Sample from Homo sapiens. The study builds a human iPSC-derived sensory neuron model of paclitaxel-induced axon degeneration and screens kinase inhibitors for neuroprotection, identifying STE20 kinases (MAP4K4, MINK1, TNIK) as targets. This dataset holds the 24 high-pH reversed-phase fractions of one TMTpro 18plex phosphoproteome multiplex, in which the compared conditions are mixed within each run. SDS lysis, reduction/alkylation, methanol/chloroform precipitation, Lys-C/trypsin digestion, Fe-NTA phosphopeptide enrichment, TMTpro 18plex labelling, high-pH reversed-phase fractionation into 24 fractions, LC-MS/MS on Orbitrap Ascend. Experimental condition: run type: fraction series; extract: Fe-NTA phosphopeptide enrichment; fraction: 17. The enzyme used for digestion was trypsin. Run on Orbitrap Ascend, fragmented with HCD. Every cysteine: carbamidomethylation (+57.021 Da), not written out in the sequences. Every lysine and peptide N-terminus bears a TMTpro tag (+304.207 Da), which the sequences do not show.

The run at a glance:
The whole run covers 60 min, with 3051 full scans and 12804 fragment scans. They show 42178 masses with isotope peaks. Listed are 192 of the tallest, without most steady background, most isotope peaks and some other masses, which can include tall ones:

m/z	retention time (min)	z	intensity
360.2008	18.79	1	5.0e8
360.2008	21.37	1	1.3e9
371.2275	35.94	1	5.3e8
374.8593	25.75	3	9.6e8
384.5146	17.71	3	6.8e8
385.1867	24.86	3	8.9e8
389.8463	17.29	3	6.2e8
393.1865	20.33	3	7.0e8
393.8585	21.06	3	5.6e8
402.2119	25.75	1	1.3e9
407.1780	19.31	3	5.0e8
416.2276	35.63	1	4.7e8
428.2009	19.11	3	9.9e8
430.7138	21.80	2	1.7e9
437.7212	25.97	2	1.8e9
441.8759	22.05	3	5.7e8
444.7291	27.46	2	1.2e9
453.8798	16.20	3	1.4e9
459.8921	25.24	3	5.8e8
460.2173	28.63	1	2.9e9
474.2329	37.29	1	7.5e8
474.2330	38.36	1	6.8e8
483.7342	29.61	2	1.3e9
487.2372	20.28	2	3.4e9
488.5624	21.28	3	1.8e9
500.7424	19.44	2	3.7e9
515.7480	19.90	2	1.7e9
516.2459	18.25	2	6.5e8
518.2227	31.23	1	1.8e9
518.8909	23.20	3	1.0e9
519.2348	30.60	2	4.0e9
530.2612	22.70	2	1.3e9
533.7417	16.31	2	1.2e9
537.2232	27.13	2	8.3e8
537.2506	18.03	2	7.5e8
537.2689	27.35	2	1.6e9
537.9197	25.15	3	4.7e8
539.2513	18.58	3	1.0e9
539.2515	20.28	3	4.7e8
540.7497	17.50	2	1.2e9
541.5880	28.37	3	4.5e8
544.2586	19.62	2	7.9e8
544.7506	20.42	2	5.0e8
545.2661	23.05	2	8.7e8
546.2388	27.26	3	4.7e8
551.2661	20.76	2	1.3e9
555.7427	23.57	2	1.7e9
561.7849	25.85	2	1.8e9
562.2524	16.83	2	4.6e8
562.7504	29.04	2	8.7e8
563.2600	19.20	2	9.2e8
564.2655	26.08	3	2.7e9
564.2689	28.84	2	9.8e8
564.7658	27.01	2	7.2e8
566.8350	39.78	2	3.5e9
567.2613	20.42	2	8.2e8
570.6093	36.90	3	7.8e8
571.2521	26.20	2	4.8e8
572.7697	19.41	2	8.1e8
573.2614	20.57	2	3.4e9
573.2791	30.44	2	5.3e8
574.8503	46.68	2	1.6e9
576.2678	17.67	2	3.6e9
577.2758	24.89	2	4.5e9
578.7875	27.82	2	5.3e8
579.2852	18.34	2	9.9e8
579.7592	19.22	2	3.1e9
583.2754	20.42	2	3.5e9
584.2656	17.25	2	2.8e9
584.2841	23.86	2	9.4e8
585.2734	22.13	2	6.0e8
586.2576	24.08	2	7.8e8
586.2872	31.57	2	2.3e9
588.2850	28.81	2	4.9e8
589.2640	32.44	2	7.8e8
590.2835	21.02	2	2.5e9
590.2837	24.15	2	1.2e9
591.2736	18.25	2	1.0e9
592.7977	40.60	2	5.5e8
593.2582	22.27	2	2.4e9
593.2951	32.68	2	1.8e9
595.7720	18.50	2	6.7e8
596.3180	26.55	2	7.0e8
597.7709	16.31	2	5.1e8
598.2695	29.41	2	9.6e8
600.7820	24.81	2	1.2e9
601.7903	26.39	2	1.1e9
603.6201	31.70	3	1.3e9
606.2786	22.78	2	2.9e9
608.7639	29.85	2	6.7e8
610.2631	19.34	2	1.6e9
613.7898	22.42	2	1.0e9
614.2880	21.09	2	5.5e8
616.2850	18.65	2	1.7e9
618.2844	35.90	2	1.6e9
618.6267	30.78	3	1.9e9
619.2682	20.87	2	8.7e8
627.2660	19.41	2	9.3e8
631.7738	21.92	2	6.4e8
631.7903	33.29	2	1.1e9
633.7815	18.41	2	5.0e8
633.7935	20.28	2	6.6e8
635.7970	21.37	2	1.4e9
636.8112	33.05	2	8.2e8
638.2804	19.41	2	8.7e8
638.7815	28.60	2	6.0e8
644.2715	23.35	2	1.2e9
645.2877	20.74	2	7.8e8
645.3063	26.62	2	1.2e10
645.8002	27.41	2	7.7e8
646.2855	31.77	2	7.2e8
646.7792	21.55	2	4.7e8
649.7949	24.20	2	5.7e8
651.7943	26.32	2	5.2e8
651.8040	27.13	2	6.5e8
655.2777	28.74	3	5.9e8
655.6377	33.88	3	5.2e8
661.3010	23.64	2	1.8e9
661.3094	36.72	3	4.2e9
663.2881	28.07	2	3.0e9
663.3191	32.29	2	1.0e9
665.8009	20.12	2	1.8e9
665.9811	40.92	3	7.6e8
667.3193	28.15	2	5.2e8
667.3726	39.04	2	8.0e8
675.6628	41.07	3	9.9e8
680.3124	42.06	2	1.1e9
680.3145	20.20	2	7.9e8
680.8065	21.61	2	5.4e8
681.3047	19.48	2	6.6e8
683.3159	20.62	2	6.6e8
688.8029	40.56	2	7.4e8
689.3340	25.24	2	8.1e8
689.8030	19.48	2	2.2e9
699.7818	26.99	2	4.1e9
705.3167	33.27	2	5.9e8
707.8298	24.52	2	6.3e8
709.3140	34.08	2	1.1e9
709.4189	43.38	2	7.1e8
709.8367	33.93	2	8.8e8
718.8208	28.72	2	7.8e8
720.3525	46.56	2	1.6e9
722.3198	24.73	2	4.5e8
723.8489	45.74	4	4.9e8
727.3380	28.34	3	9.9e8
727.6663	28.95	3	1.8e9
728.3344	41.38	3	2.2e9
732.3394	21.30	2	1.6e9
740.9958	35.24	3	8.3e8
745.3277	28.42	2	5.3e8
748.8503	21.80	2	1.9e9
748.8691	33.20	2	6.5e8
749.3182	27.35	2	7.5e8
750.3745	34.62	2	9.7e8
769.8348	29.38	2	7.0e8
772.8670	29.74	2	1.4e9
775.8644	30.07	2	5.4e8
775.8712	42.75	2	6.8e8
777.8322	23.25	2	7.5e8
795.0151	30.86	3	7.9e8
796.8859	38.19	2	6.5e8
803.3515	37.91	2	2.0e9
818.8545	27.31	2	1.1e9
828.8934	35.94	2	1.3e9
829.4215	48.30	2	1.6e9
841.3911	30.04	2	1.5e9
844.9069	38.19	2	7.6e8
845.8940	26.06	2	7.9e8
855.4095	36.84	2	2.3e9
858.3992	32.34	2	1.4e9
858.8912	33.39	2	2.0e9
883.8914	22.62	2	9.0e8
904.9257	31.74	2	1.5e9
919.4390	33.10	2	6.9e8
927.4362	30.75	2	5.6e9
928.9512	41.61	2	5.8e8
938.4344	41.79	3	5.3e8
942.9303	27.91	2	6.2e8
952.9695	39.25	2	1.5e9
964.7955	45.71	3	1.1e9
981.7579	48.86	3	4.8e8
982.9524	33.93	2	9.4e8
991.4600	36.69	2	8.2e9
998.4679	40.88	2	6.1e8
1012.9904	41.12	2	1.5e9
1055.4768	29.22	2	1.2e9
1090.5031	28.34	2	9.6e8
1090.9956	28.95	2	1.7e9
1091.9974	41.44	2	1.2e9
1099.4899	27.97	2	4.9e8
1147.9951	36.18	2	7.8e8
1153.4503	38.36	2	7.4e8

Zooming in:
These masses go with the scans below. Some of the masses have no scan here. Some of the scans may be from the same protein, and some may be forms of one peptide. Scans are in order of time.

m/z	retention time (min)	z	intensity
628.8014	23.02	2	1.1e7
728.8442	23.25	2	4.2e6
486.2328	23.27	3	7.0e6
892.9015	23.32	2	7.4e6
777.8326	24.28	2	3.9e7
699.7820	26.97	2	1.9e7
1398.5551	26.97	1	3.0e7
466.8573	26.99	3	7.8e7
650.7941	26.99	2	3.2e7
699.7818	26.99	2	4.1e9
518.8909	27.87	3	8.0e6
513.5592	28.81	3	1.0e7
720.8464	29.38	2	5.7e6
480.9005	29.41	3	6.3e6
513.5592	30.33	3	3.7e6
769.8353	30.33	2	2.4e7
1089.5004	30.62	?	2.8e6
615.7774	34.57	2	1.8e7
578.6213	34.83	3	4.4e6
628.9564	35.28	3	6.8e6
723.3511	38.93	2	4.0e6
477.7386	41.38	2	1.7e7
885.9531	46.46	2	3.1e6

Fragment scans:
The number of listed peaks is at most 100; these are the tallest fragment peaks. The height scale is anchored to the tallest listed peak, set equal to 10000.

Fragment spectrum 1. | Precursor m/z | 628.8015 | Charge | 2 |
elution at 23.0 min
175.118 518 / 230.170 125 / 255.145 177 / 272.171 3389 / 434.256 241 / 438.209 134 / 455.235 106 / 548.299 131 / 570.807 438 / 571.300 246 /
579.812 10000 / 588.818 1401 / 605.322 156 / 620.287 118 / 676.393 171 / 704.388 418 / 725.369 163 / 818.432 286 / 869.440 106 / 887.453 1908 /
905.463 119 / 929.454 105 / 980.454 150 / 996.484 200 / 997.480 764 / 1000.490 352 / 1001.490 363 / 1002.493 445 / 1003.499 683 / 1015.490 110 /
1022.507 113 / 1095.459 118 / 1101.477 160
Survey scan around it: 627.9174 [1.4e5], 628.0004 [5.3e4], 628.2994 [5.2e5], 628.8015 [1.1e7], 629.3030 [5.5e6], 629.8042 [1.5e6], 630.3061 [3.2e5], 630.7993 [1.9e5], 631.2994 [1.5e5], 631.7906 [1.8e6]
Candidate: ENGVNS(+79.97)PR - secure, 99%
Matched peaks: 579.812: precursor-H3PO4++, 272.171: y2, 887.453: b6-H3PO4, 175.118: y1, 704.388: b4, 818.432: b5, 434.256: b1, 255.145: y2-NH3, 676.393: a4, 725.369: y7-H3PO4, 605.322: b3, 548.299: b2, 620.287: precursor-NH3++, 455.235: y4-H3PO4

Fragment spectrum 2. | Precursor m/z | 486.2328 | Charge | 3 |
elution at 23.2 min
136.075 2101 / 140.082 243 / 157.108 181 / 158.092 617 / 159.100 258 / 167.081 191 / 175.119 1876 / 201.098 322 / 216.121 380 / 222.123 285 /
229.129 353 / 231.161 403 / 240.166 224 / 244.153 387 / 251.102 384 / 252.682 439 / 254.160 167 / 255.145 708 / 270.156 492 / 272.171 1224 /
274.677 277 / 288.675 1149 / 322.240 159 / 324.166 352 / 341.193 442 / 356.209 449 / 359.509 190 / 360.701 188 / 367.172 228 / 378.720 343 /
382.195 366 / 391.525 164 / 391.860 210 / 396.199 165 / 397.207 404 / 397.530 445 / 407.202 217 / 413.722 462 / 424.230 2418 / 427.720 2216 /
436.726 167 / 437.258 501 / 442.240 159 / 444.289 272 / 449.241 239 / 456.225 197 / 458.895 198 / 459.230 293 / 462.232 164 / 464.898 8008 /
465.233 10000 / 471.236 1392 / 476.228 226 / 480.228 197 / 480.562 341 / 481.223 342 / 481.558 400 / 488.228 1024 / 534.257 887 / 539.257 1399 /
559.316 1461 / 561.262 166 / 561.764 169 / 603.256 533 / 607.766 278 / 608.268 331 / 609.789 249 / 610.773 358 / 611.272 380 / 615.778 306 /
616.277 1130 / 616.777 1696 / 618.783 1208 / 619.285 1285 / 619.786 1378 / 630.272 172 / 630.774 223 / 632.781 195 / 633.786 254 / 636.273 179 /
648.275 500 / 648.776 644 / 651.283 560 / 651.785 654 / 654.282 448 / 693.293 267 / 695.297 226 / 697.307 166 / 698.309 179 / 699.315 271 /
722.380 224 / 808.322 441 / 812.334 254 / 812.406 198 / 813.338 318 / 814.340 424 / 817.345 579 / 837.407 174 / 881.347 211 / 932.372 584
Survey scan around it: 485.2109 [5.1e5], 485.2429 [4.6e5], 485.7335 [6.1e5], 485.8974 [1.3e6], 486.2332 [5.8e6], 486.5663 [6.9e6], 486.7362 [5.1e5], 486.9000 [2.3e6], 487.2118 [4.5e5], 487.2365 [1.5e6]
Candidate: RDYDDM(+15.99)S(-18.01)PR - probable, 90%
Matched peaks: 465.233: precursor-CH4SO+++ isotope, 464.898: precursor-CH4SO+++, 424.230: y4-CH4SO, 427.720: b4++, 136.075: imm. Y, 175.119: y1, 559.316: b2-NH3, 539.257: y5-CH4SO, 272.171: y2, 288.675: b2++, 488.228: y4, 255.145: y2-NH3, 158.092: y1-NH3, 932.372: y8-CH4SO, 817.345: y7-CH4SO, 603.256: y5, 654.282: y6-CH4SO, 341.193: y3, 231.161: b1++, 324.166: y3-NH3, 480.562: precursor-H2O+++ isotope, 476.228: b5-H2O++, 722.380: b3-NH3, 881.347: y7, 480.228: precursor-H2O+++, 632.781: b8-H2O++, 157.108: y1-H2O, 837.407: b4-NH3, 254.160: y2-H2O

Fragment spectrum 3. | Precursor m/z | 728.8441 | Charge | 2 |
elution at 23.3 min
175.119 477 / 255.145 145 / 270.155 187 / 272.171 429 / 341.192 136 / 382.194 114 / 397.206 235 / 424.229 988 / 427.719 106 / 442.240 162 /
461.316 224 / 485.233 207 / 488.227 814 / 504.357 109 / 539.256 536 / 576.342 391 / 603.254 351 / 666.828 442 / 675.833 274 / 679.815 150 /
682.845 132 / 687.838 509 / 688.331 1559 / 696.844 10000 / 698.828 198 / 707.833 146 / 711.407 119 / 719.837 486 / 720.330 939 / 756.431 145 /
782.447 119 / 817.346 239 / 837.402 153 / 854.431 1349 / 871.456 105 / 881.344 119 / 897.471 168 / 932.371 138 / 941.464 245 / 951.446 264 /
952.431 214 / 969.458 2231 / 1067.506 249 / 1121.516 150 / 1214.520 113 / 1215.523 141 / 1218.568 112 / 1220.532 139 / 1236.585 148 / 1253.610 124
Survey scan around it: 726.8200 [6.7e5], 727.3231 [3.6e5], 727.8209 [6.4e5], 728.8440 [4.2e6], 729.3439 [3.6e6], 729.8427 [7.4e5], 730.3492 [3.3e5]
Same neutral mass as scan 2, in a different charge state and at about the same time. The peaks in common include scan 2's b4++, y1, y2, y3, y4, y5 and y7.
Candidate: RDYDDM(+15.99)S(-18.01)PR - probable, 90%
Matched peaks: 696.844: precursor-CH4SO++, 969.458: b5, 854.431: b4, 424.229: y4-CH4SO, 720.330: precursor-NH3++, 488.227: y4, 539.256: y5-CH4SO, 719.837: precursor-H2O++, 175.119: y1, 272.171: y2, 576.342: b2, 603.254: y5, 951.446: b5-H2O, 941.464: a5, 817.346: y7-CH4SO, 461.316: b1, 952.431: b5-NH3, 485.233: b5++, 837.402: b4-NH3, 1121.516: b7-CH4SO, 255.145: y2-NH3, 932.371: y8-CH4SO, 341.192: y3, 881.344: y7, 711.407: a3, 1218.568: b8-CH4SO, 427.719: b4++

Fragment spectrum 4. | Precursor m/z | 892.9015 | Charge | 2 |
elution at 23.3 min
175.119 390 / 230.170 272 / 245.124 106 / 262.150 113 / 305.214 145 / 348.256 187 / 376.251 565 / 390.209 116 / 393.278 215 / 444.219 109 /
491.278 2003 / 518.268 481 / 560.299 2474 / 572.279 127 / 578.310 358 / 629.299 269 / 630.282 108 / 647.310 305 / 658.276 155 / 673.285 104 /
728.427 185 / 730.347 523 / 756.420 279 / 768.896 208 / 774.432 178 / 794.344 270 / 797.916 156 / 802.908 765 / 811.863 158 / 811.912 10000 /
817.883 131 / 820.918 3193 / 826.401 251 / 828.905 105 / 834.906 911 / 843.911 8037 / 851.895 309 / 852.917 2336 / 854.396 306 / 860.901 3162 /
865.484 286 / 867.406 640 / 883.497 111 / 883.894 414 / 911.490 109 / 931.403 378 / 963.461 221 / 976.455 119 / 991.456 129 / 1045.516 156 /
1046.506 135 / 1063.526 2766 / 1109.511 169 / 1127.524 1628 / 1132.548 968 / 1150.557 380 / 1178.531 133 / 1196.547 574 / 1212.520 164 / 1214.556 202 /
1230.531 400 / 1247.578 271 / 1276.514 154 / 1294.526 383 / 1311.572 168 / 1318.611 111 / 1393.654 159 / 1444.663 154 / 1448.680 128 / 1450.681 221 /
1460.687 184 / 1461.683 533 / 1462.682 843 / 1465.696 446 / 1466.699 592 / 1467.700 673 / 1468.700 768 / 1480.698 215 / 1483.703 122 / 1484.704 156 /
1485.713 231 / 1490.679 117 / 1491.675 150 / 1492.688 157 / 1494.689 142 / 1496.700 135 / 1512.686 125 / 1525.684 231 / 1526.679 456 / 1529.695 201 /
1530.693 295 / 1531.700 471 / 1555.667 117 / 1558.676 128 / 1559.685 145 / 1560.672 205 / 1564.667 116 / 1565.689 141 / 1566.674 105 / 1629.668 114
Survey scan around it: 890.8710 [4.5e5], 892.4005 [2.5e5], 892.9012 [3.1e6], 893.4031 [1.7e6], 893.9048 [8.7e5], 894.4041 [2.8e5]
Candidate: ADS(+79.97)PVHM(+15.99)EQQSR - secure, 99%
Matched peaks: 843.911: precursor-H3PO4++, 860.901: precursor-CH4SO++, 1063.526: y9-CH4SO, 560.299: b3-H3PO4, 491.278: b2, 1127.524: y9, 867.406: y7-CH4SO, 1196.547: y10-H3PO4, 376.251: b1, 730.347: y6-CH4SO, 518.268: y4, 883.894: precursor-H2O++, 1230.531: y10-CH4SO, 175.119: y1, 1294.526: y10, 931.403: y7, 854.396: b5, 647.310: y5, 756.420: b5-H3PO4, 794.344: y6, 629.299: y5-H2O, 826.401: a5, 963.461: a6, 348.256: a1, 1109.511: y9-H2O, 1311.572: y11-H3PO4, 658.276: b3, 1276.514: y10-H2O, 305.214: cleaved tag, 991.456: b6, 390.209: y3, 262.150: y2, 630.282: a3, 245.124: y2-NH3

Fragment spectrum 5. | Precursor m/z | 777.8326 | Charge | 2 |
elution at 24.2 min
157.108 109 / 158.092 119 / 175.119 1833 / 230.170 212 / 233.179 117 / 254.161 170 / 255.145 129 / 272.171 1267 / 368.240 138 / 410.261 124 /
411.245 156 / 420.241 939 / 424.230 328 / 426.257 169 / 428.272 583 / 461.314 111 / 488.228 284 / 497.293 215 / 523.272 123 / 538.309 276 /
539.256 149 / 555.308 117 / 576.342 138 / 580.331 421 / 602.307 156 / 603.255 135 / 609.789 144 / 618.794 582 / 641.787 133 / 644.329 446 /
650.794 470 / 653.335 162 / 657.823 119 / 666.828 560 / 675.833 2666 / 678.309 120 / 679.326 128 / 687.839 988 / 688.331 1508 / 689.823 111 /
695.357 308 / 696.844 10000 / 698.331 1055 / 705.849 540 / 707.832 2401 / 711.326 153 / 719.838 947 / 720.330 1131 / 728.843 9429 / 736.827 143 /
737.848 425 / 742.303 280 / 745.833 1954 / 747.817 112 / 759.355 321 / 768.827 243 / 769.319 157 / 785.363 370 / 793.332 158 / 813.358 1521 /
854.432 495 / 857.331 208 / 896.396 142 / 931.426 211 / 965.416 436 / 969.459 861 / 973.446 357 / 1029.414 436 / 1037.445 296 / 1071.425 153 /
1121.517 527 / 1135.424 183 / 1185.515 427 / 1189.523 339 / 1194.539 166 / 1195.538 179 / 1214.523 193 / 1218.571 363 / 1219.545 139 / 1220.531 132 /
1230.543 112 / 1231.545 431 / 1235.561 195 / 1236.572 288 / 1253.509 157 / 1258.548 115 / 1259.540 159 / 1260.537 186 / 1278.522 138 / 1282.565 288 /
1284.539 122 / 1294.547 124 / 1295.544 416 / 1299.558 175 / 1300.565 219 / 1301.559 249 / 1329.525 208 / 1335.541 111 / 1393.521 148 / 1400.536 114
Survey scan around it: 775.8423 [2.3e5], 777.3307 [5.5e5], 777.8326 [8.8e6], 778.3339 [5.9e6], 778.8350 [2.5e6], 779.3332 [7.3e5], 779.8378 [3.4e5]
Candidate: DYDDM(+15.99)S(+79.97)PRR - probable, 90% or DYDDM(+15.99)S(+79.97)RPR - outside chance, 10%
Matched peaks (top candidate): 728.843: precursor-H3PO4++, 745.833: precursor-CH4SO++, 175.119: y1, 813.358: b4, 698.331: b3, 420.241: b1, 428.272: y3, 644.329: y5-H3PO4, 1029.414: b6-H3PO4, 785.363: a4, 759.355: y6-H3PO4, 1037.445: y8-H3PO4, 1282.565: b8-H3PO4, 742.303: y5, 768.827: precursor-H2O++, 497.293: y4-H3PO4, 857.331: y6, 1135.424: y8, 793.332: y6-CH4SO, 769.319: precursor-NH3++, 411.245: y3-NH3, 1071.425: y8-CH4SO, 896.396: b5-CH4SO, 641.787: b8-H3PO4++, 410.261: y3-H2O, 678.309: y5-CH4SO, 158.092: y1-NH3, 555.308: a2, 157.108: y1-H2O

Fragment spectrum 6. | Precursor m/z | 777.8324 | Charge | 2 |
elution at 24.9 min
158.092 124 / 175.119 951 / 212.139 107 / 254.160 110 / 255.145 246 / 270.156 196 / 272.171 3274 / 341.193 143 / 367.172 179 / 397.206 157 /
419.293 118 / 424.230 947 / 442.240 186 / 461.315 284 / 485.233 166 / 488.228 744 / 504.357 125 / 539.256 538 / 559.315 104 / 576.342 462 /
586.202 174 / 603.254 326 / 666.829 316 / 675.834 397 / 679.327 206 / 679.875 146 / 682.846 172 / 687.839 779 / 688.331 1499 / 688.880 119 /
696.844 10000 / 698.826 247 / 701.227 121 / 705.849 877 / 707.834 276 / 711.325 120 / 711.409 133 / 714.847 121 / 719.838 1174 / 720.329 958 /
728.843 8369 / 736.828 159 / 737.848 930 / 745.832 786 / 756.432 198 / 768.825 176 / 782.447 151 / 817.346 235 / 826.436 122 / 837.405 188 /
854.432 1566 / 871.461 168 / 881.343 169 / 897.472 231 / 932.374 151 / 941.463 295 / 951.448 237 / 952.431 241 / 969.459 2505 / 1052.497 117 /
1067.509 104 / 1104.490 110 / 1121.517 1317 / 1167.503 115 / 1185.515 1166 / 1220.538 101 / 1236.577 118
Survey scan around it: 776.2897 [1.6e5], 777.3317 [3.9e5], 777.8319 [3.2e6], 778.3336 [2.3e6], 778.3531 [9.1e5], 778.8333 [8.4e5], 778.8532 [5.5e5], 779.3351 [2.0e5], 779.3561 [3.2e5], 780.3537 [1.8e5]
Relative to scan 2, this peptide measures about 97.97 Da heavier. The peaks in common include that scan's y1 and y2. Moved by the same mass: scan 2's y4 to 586.202, y5 to 701.227.
Candidate: RDYDDM(+15.99)S(+79.97)PR - secure, 99%
Matched peaks: 728.843: precursor-H3PO4++, 272.171: y2, 969.459: b5, 854.432: b4, 1185.515: b7-H3PO4, 175.119: y1, 745.832: precursor-CH4SO++, 488.228: y4-H3PO4, 576.342: b2, 603.254: y5-H3PO4, 941.463: a5, 461.315: b1, 255.145: y2-NH3, 952.431: b5-NH3, 951.448: b5-H2O, 837.405: b4-NH3, 768.825: precursor-H2O++, 586.202: y4, 881.343: y7-H3PO4, 485.233: b5++, 341.193: y3-H3PO4, 711.409: a3, 158.092: y1-NH3, 826.436: a4, 701.227: y5, 1052.497: b6-CH4SO, 254.160: y2-H2O, 559.315: b2-NH3

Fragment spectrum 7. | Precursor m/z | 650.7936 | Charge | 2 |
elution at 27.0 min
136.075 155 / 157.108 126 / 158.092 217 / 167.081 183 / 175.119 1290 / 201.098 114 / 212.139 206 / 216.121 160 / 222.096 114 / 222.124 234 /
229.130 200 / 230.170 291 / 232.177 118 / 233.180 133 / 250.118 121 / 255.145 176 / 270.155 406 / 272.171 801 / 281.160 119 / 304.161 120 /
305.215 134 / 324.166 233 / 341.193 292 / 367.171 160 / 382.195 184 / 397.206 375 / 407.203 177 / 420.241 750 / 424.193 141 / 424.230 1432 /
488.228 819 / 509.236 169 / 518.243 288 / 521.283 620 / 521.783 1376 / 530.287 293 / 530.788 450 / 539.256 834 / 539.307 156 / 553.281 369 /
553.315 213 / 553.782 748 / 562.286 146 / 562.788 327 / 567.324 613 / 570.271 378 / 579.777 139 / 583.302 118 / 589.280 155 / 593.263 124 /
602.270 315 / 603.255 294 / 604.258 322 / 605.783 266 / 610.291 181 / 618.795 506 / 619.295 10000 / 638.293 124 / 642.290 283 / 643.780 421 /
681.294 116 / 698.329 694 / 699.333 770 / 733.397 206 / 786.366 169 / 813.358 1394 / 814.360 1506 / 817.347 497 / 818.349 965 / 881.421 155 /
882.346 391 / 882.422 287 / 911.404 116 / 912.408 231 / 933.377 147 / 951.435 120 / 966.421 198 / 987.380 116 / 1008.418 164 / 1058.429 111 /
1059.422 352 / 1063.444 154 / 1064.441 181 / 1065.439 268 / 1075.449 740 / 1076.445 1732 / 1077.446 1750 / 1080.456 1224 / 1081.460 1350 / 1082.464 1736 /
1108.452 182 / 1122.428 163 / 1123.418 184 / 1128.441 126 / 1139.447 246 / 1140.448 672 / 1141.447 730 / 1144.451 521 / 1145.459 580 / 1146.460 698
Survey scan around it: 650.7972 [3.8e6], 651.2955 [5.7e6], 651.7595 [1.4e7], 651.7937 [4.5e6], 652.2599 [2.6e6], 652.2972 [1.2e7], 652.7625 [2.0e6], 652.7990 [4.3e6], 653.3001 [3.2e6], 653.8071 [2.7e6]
Candidate: DYDDM(+15.99)S(-18.01)PR - uncertain, 40%
Matched peaks: 424.230: y4-CH4SO, 813.358: b4, 175.119: y1, 539.256: y5-CH4SO, 488.228: y4, 272.171: y2, 420.241: b1, 698.329: b3, 618.795: precursor-CH4SO++, 817.347: y7-CH4SO, 603.255: y5, 341.193: y3, 324.166: y3-NH3, 158.092: y1-NH3, 1108.452: b7-H2O, 255.145: y2-NH3, 136.075: imm. Y, 305.215: cleaved tag, 157.108: y1-H2O, 583.302: b2

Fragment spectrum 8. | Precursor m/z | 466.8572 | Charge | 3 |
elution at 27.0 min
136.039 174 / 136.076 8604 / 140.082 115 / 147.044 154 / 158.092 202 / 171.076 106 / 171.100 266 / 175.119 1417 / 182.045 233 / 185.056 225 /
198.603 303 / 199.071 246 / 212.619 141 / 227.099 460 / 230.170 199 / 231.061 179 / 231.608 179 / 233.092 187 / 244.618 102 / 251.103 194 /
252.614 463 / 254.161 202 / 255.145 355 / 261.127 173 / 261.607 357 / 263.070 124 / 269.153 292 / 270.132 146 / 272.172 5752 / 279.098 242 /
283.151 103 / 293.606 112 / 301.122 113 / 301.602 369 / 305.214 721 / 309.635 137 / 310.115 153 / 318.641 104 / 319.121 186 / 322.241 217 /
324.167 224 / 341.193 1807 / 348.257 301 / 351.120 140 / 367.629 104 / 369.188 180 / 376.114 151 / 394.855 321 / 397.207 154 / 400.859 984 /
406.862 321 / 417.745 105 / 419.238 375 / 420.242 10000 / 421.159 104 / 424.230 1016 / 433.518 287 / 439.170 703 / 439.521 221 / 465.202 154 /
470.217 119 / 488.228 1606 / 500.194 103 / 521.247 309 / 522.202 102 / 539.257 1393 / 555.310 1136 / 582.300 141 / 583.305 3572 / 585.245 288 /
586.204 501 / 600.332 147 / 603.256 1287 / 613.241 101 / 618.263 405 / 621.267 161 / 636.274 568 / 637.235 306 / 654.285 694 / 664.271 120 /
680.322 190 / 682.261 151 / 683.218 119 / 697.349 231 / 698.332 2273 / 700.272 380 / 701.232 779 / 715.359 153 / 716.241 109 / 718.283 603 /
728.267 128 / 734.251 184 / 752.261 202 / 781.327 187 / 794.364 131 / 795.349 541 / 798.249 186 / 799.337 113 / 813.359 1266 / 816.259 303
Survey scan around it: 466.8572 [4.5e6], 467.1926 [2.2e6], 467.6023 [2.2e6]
Relative to scan 6, the neutral mass is about 156.10 Da lighter. The peaks in common include scan 6's y1, y2, y4 and y5. Shifted by that mass: scan 6's b2 to 420.242 (b1 here), b4 to 698.332 (b3 here), b5 to 813.359 (b4 here).
Candidate: DYDDM(+15.99)S(+79.97)PR - secure, 99%
Matched peaks: 420.242: b1, 136.076: imm. Y, 272.172: y2, 583.305: b2, 698.332: b3, 341.193: y3-H3PO4, 488.228: y4-H3PO4, 175.119: y1, 603.256: y5-H3PO4, 813.359: b4, 555.310: a2, 701.232: y5, 305.214: cleaved tag, 439.170: y3, 718.283: y6-H3PO4, 795.349: b4-H2O, 586.204: y4, 261.607: y4-CH4SO++, 255.145: y2-NH3, 637.235: y5-CH4SO, 816.259: y6, 171.100: y3-H3PO4++, 279.098: internal YD, 158.092: y1-NH3, 752.261: y6-CH4SO, 254.161: y2-H2O, 251.103: internal YD-CO, 680.322: b3-H2O, 319.121: y5-CH4SO++, 798.249: y6-H2O, 231.061: internal DD, 351.120: y5++, 263.070: internal DM(+15.99), 683.218: y5-H2O, 293.606: y4++, 421.159: y3-H2O, 244.618: y4-H3PO4++

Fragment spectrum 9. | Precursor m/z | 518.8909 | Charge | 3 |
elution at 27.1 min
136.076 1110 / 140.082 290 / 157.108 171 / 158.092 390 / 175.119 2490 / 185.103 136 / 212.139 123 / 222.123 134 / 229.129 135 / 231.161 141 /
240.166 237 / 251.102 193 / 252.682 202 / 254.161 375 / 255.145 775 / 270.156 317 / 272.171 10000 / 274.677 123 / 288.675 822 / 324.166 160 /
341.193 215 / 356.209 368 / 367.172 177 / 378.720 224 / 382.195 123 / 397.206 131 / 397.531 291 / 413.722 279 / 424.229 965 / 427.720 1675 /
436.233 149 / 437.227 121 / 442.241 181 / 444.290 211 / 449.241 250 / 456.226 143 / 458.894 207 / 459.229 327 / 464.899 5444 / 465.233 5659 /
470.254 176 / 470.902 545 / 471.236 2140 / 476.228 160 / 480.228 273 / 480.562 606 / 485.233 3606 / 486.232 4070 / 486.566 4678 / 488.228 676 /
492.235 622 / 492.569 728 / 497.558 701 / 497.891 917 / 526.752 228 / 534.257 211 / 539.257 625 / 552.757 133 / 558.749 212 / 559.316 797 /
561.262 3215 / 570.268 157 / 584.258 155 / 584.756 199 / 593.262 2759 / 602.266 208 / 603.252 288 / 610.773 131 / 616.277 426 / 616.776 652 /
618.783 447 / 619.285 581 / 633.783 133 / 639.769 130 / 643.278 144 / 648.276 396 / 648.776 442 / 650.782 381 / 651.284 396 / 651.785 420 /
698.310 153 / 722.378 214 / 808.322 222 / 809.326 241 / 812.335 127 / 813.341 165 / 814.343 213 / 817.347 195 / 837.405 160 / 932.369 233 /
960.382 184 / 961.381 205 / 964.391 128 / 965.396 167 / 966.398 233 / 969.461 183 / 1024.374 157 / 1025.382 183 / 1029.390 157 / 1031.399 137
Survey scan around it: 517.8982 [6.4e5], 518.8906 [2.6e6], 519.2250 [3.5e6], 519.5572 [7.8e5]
The same neutral mass as scan 6, in a different charge state, but 2 min later. Recurring here: that scan's b5, b5++, y1 and y2.
Candidate: RDYDDM(+15.99)S(+79.97)PR - secure, 99%
Matched peaks: 272.171: y2, 486.566: precursor-H3PO4+++ isotope, 486.232: precursor-H3PO4+++, 485.233: b5++, 593.262: b7-H3PO4++, 175.119: y1, 427.720: b4++, 136.076: imm. Y, 497.891: precursor-CH4SO+++ isotope, 288.675: b2++, 559.316: b2-NH3, 255.145: y2-NH3, 497.558: precursor-CH4SO+++, 488.228: y4-H3PO4, 158.092: y1-NH3, 254.161: y2-H2O, 603.252: y5-H3PO4, 341.193: y3-H3PO4, 722.378: b3-NH3, 558.749: b6++, 969.461: b5, 157.108: y1-H2O, 476.228: b5-H2O++, 837.405: b4-NH3, 231.161: b1++

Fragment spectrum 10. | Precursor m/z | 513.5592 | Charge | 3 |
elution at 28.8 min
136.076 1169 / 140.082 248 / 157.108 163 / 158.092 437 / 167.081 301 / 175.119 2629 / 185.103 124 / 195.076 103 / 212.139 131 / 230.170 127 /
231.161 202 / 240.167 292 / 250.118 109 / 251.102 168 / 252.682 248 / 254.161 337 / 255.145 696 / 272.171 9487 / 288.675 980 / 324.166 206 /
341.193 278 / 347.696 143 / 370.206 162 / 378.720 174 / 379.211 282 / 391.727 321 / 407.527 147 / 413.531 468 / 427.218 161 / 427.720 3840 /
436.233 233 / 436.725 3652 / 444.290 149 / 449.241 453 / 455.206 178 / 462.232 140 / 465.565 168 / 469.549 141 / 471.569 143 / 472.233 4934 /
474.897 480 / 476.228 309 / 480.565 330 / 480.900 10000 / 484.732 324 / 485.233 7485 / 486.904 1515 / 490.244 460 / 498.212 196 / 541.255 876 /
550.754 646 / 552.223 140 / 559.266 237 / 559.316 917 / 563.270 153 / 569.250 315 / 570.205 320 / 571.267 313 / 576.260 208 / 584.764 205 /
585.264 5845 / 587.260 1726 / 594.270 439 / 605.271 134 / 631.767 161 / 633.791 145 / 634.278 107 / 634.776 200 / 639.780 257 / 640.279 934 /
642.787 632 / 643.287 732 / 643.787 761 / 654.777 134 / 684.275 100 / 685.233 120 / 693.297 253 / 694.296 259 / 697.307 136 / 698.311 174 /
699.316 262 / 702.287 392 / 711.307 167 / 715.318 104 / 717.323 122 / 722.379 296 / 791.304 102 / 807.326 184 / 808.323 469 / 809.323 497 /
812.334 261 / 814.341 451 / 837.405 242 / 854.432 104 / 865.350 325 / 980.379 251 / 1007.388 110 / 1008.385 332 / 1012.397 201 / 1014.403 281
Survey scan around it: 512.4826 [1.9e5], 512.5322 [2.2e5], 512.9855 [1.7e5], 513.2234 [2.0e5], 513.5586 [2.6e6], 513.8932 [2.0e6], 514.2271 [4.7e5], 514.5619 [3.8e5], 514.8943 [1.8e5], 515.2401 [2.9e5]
Compared with scan 6, this peptide measures about 15.99 Da lighter. Recurring here: scan 6's b4, b5++, y1 and y2. Shifted by that mass: that scan's y4 to 570.205, y5 to 685.233.
Candidate: RDYDDMS(+79.97)PR - secure, 99%
Matched peaks: 480.900: precursor-H3PO4+++, 272.171: y2, 485.233: b5++, 585.264: b7-H3PO4++, 472.233: y4-H3PO4, 427.720: b4++, 175.119: y1, 587.260: y5-H3PO4, 136.076: imm. Y, 288.675: b2++, 559.316: b2-NH3, 255.145: y2-NH3, 550.754: b6++, 158.092: y1-NH3, 702.287: y6-H3PO4, 254.161: y2-H2O, 865.350: y7-H3PO4, 570.205: y4, 476.228: b5-H2O++, 722.379: b3-NH3, 341.193: y3-H3PO4, 980.379: y8-H3PO4, 837.405: b4-NH3, 231.161: b1++, 157.108: y1-H2O, 370.206: b3++, 633.791: b8-H3PO4++, 685.233: y5, 854.432: b4

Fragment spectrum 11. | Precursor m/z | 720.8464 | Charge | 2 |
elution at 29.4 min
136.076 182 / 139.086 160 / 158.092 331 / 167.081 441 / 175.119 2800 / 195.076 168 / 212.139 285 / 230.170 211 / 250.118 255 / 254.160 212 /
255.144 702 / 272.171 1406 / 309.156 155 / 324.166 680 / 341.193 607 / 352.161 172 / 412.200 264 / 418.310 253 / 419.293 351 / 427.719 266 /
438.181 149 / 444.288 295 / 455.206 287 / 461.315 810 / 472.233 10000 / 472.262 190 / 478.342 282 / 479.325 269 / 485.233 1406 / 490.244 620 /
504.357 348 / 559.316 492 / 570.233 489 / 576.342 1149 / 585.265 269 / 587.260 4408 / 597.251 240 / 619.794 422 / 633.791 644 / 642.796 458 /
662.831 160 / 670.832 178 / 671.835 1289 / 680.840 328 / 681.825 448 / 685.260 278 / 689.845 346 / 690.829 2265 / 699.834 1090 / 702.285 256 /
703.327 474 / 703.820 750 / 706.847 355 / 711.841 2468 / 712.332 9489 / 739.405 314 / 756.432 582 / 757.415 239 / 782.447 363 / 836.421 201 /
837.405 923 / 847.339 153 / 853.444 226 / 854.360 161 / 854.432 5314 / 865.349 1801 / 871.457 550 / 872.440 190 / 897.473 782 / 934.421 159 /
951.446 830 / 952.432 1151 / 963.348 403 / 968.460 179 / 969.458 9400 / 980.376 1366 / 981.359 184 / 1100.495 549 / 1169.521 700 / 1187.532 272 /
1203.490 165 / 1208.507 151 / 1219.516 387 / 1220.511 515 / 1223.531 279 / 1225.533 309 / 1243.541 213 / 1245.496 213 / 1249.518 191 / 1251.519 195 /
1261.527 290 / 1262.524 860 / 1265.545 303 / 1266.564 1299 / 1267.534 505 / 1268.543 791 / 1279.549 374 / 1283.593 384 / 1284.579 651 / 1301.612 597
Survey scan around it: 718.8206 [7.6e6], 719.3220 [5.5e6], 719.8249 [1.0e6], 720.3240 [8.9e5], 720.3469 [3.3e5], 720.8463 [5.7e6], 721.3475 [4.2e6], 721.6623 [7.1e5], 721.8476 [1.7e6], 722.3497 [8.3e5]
Candidate: none found

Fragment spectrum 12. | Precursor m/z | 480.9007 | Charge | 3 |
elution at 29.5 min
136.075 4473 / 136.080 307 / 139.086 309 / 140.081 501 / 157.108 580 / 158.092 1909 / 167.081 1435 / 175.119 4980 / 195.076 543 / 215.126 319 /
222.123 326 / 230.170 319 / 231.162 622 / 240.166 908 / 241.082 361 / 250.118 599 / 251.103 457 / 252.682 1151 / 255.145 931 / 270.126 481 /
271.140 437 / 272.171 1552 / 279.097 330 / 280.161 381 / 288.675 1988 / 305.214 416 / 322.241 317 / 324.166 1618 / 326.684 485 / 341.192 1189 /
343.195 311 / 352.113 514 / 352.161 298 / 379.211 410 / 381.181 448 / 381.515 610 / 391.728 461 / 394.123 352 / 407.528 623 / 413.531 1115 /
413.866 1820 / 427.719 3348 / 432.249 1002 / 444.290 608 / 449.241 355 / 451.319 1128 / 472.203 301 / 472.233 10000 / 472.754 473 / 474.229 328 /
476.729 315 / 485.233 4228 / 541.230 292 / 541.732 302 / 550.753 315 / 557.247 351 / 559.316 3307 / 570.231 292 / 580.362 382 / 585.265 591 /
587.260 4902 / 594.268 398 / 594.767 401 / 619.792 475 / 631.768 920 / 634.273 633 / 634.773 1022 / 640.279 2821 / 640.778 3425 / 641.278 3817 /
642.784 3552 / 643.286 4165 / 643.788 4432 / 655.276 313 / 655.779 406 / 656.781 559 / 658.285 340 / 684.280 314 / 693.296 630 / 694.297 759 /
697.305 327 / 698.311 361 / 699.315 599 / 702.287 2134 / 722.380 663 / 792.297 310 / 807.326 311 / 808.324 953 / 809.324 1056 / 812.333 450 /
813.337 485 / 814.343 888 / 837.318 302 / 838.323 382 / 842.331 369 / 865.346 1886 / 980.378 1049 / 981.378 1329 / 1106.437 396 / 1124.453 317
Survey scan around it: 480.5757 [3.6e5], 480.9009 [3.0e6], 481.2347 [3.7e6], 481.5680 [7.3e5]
Relative to scan 3, this peptide measures about 15.99 Da lighter. Shared peaks include that scan's b4++, b5++, y1, y2 and y3. Shifted by that mass: scan 3's y4 to 472.233, y5 to 587.260, y7 to 865.346.
Candidate: RDYDDMS(-18.01)PR - probable, 90%
Matched peaks: 472.233: y4, 175.119: y1, 587.260: y5, 136.075: imm. Y, 485.233: b5++, 427.719: b4++, 559.316: b2-NH3, 702.287: y6, 288.675: b2++, 158.092: y1-NH3, 865.346: y7, 324.166: y3-NH3, 272.171: y2, 167.081: internal S(-18.01)P, 341.192: y3, 980.378: y8, 255.145: y2-NH3, 722.380: b3-NH3, 231.162: b1++, 585.265: b7++, 157.108: y1-H2O, 251.103: internal DY-CO, 305.214: cleaved tag, 280.161: b2-NH3++, 394.123: internal DYD, 279.097: internal DY, 550.753: b6++, 684.280: y6-H2O, 139.086: internal S(-18.01)P-CO, 570.231: y5-NH3

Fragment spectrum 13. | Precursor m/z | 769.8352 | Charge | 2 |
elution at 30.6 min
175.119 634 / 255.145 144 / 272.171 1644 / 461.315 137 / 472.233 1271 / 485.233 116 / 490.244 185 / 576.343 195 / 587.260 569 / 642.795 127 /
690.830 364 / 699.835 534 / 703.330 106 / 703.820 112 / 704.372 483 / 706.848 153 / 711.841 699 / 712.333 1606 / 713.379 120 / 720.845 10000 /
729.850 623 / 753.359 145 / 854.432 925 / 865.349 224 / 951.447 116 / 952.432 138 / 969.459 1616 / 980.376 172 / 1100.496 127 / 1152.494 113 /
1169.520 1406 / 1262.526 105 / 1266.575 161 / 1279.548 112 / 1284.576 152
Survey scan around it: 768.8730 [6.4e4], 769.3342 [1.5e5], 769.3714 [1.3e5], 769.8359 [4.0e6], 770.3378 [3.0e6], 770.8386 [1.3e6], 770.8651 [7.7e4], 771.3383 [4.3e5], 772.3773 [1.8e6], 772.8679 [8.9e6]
The same neutral mass as scan 10, at another charge, but 2 min later. Recurring here: that scan's b4, b5++, y1 and y2.
Candidate: RDYDDMS(+79.97)PR - secure, 99%
Matched peaks: 720.845: precursor-H3PO4++, 272.171: y2, 969.459: b5, 1169.520: b7-H3PO4, 472.233: y4-H3PO4, 854.432: b4, 175.119: y1, 587.260: y5-H3PO4, 865.349: y7-H3PO4, 576.343: b2, 980.376: y8-H3PO4, 1266.575: b8-H3PO4, 255.145: y2-NH3, 952.432: b5-NH3, 461.315: b1, 1100.496: b6, 485.233: b5++, 951.447: b5-H2O

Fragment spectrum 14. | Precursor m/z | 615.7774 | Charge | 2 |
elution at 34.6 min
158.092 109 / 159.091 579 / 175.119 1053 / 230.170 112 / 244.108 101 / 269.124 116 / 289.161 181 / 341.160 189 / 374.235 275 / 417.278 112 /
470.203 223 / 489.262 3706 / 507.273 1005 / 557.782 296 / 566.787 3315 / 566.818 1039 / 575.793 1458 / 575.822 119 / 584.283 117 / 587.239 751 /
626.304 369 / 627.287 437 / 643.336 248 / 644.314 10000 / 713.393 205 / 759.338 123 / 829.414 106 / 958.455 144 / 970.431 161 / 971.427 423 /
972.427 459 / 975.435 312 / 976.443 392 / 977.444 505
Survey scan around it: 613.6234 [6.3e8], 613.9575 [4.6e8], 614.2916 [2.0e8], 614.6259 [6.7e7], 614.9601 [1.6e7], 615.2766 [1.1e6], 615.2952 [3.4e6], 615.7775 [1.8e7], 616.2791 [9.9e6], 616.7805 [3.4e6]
Candidate: S(+79.97)DPGWER - secure, 99%
Matched peaks: 644.314: y5, 489.262: b2-H3PO4, 566.787: precursor-H3PO4++, 175.119: y1, 587.239: b2, 159.091: imm. W, 627.287: y5-NH3, 626.304: y5-H2O, 643.336: b4-H3PO4, 470.203: internal PGWE, 341.160: internal PGW, 958.455: b6-H3PO4, 759.338: y6, 158.092: y1-NH3, 829.414: b5-H3PO4, 244.108: internal GW

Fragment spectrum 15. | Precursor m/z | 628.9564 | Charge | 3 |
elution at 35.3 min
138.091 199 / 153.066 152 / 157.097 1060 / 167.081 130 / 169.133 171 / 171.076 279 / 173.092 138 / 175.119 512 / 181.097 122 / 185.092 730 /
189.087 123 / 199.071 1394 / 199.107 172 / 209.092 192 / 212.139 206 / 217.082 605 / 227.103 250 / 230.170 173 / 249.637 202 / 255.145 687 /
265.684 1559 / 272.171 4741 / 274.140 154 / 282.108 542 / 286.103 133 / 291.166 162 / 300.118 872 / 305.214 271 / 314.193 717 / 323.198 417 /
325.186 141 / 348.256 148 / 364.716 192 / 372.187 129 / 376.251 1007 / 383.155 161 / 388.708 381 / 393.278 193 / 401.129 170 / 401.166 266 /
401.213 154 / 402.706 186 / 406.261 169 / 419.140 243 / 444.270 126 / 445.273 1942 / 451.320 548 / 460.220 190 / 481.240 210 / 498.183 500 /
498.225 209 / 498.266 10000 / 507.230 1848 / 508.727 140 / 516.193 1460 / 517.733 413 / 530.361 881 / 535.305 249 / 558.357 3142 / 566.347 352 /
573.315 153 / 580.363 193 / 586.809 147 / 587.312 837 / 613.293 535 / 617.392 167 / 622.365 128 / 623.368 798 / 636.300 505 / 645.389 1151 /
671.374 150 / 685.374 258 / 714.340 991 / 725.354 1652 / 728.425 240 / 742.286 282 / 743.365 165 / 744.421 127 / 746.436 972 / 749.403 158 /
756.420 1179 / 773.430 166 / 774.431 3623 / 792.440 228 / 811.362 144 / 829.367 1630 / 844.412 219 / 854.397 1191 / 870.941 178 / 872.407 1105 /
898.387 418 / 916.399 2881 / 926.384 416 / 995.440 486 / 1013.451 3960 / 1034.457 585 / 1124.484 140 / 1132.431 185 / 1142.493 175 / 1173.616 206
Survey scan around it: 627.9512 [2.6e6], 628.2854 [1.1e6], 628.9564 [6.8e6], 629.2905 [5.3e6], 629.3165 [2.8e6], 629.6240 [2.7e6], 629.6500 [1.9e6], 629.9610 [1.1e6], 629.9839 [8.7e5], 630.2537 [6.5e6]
Candidate: AS(+79.97)ISEPSDTDPEPR - secure, 99%
Matched peaks: 498.266: y4, 272.171: y2, 1013.451: y9, 774.431: b5-H3PO4, 558.357: b3-H3PO4, 916.399: y8, 445.273: b2-H3PO4, 507.230: y9++, 725.354: b4-H2O, 829.367: y7, 516.193: internal PSDTD, 199.071: internal SE-H2O, 854.397: b5-H2O, 645.389: b4-H3PO4, 872.407: b5, 157.097: internal PS-CO, 376.251: b1, 714.340: y6, 300.118: internal PSD, 185.092: internal PS, 255.145: y2-NH3, 217.082: internal SE, 282.108: internal PSD-H2O, 613.293: y5, 175.119: y1, 995.440: y9-H2O, 898.387: y8-H2O, 305.214: cleaved tag, 401.166: internal SEPS, 227.103: internal EP, 419.140: internal SDTD, 844.412: a5, 481.240: y4-NH3, 498.225: y9-H2O++, 249.637: y4++, 209.092: internal EP-H2O, 1142.493: y10, 199.107: internal EP-CO, 743.365: b4, 401.213: y3, 348.256: a1, 811.362: y7-H2O, 1124.484: y10-H2O, 167.081: internal PS-H2O, 189.087: internal SE-CO

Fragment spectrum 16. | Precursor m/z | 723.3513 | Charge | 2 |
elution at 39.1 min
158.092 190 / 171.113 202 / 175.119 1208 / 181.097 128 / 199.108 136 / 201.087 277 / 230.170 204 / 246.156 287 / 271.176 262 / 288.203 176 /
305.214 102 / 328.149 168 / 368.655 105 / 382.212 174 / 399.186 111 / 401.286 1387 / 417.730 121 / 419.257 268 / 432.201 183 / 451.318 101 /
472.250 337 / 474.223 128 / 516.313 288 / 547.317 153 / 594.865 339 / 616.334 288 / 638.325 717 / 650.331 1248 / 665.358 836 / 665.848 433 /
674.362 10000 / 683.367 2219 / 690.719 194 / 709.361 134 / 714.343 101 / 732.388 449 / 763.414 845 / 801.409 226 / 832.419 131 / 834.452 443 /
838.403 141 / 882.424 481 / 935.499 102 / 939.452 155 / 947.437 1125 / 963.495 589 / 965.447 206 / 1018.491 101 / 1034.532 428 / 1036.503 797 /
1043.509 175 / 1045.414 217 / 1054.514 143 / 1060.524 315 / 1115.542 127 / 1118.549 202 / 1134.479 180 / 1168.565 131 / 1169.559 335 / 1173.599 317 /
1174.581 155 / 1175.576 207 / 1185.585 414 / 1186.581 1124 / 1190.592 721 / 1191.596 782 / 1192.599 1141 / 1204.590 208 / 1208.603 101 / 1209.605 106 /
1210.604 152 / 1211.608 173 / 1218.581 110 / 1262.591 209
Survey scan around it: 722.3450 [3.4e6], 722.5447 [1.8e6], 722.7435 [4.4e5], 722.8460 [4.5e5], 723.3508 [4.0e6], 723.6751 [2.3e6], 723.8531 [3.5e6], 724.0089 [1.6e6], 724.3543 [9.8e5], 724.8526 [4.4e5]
Candidate: NQS(+79.97)SEDILR - secure, 98%
Matched peaks: 674.362: precursor-H3PO4++, 401.286: y3, 175.119: y1, 947.437: b6-H3PO4, 732.388: y6, 1173.599: b8-H3PO4, 1060.524: b7-H3PO4, 616.334: b3-H3PO4, 516.313: y4, 419.257: b1, 271.176: y2-NH3, 801.409: y7-H3PO4, 1045.414: b6, 158.092: y1-NH3, 288.203: y2, 547.317: b2, 832.419: b5-H3PO4, 305.214: cleaved tag, 714.343: precursor-H2O++

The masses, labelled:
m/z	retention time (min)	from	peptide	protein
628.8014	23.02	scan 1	ENGVNS(+79.97)PR	TP53BP2
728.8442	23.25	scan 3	RDYDDM(+15.99)S(-18.01)PR	HNRNPK
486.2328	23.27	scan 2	RDYDDM(+15.99)S(-18.01)PR	HNRNPK
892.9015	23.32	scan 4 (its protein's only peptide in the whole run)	ADS(+79.97)PVHM(+15.99)EQQSR	MED26 (rests on one peptide)
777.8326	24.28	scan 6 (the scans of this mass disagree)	RDYDDM(+15.99)S(+79.97)PR	HNRNPK
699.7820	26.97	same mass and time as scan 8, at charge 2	DYDDM(+15.99)S(+79.97)PR	HNRNPK
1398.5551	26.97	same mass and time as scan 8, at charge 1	DYDDM(+15.99)S(+79.97)PR	HNRNPK
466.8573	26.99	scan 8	DYDDM(+15.99)S(+79.97)PR	HNRNPK
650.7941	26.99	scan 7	DYDDM(+15.99)S(-18.01)PR (only a guess)	HNRNPK, if the peptide is right
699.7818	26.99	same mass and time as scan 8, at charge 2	DYDDM(+15.99)S(+79.97)PR	HNRNPK
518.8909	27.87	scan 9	RDYDDM(+15.99)S(+79.97)PR	HNRNPK
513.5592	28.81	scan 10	RDYDDMS(+79.97)PR	HNRNPK
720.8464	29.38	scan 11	unknown	-
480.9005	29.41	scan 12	RDYDDMS(-18.01)PR	HNRNPK
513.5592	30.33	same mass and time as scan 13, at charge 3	RDYDDMS(+79.97)PR	HNRNPK
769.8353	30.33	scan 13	RDYDDMS(+79.97)PR	HNRNPK
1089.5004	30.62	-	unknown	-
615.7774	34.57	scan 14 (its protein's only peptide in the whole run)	S(+79.97)DPGWER	MINK1 (rests on one peptide)
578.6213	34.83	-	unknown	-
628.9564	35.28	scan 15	AS(+79.97)ISEPSDTDPEPR	STK11IP
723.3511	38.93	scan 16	NQS(+79.97)SEDILR	TP53BP2
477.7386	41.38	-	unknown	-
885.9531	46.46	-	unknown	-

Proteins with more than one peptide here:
- Scans 1 and 16: 2 peptides of Apoptosis-stimulating of p53 protein 2 (TP53BP2, Q13625). These scans cover residues 116-123 and 478-486 of its 1128 residues.
- Scans 2, 3, 5, 6, 8, 9, 10, 12 and 13: 3 peptides of Heterogeneous nuclear ribonucleoprotein K (HNRNPK, P61978). These scans cover residues 278-287 of its 463 residues. Scan 7 may belong here too.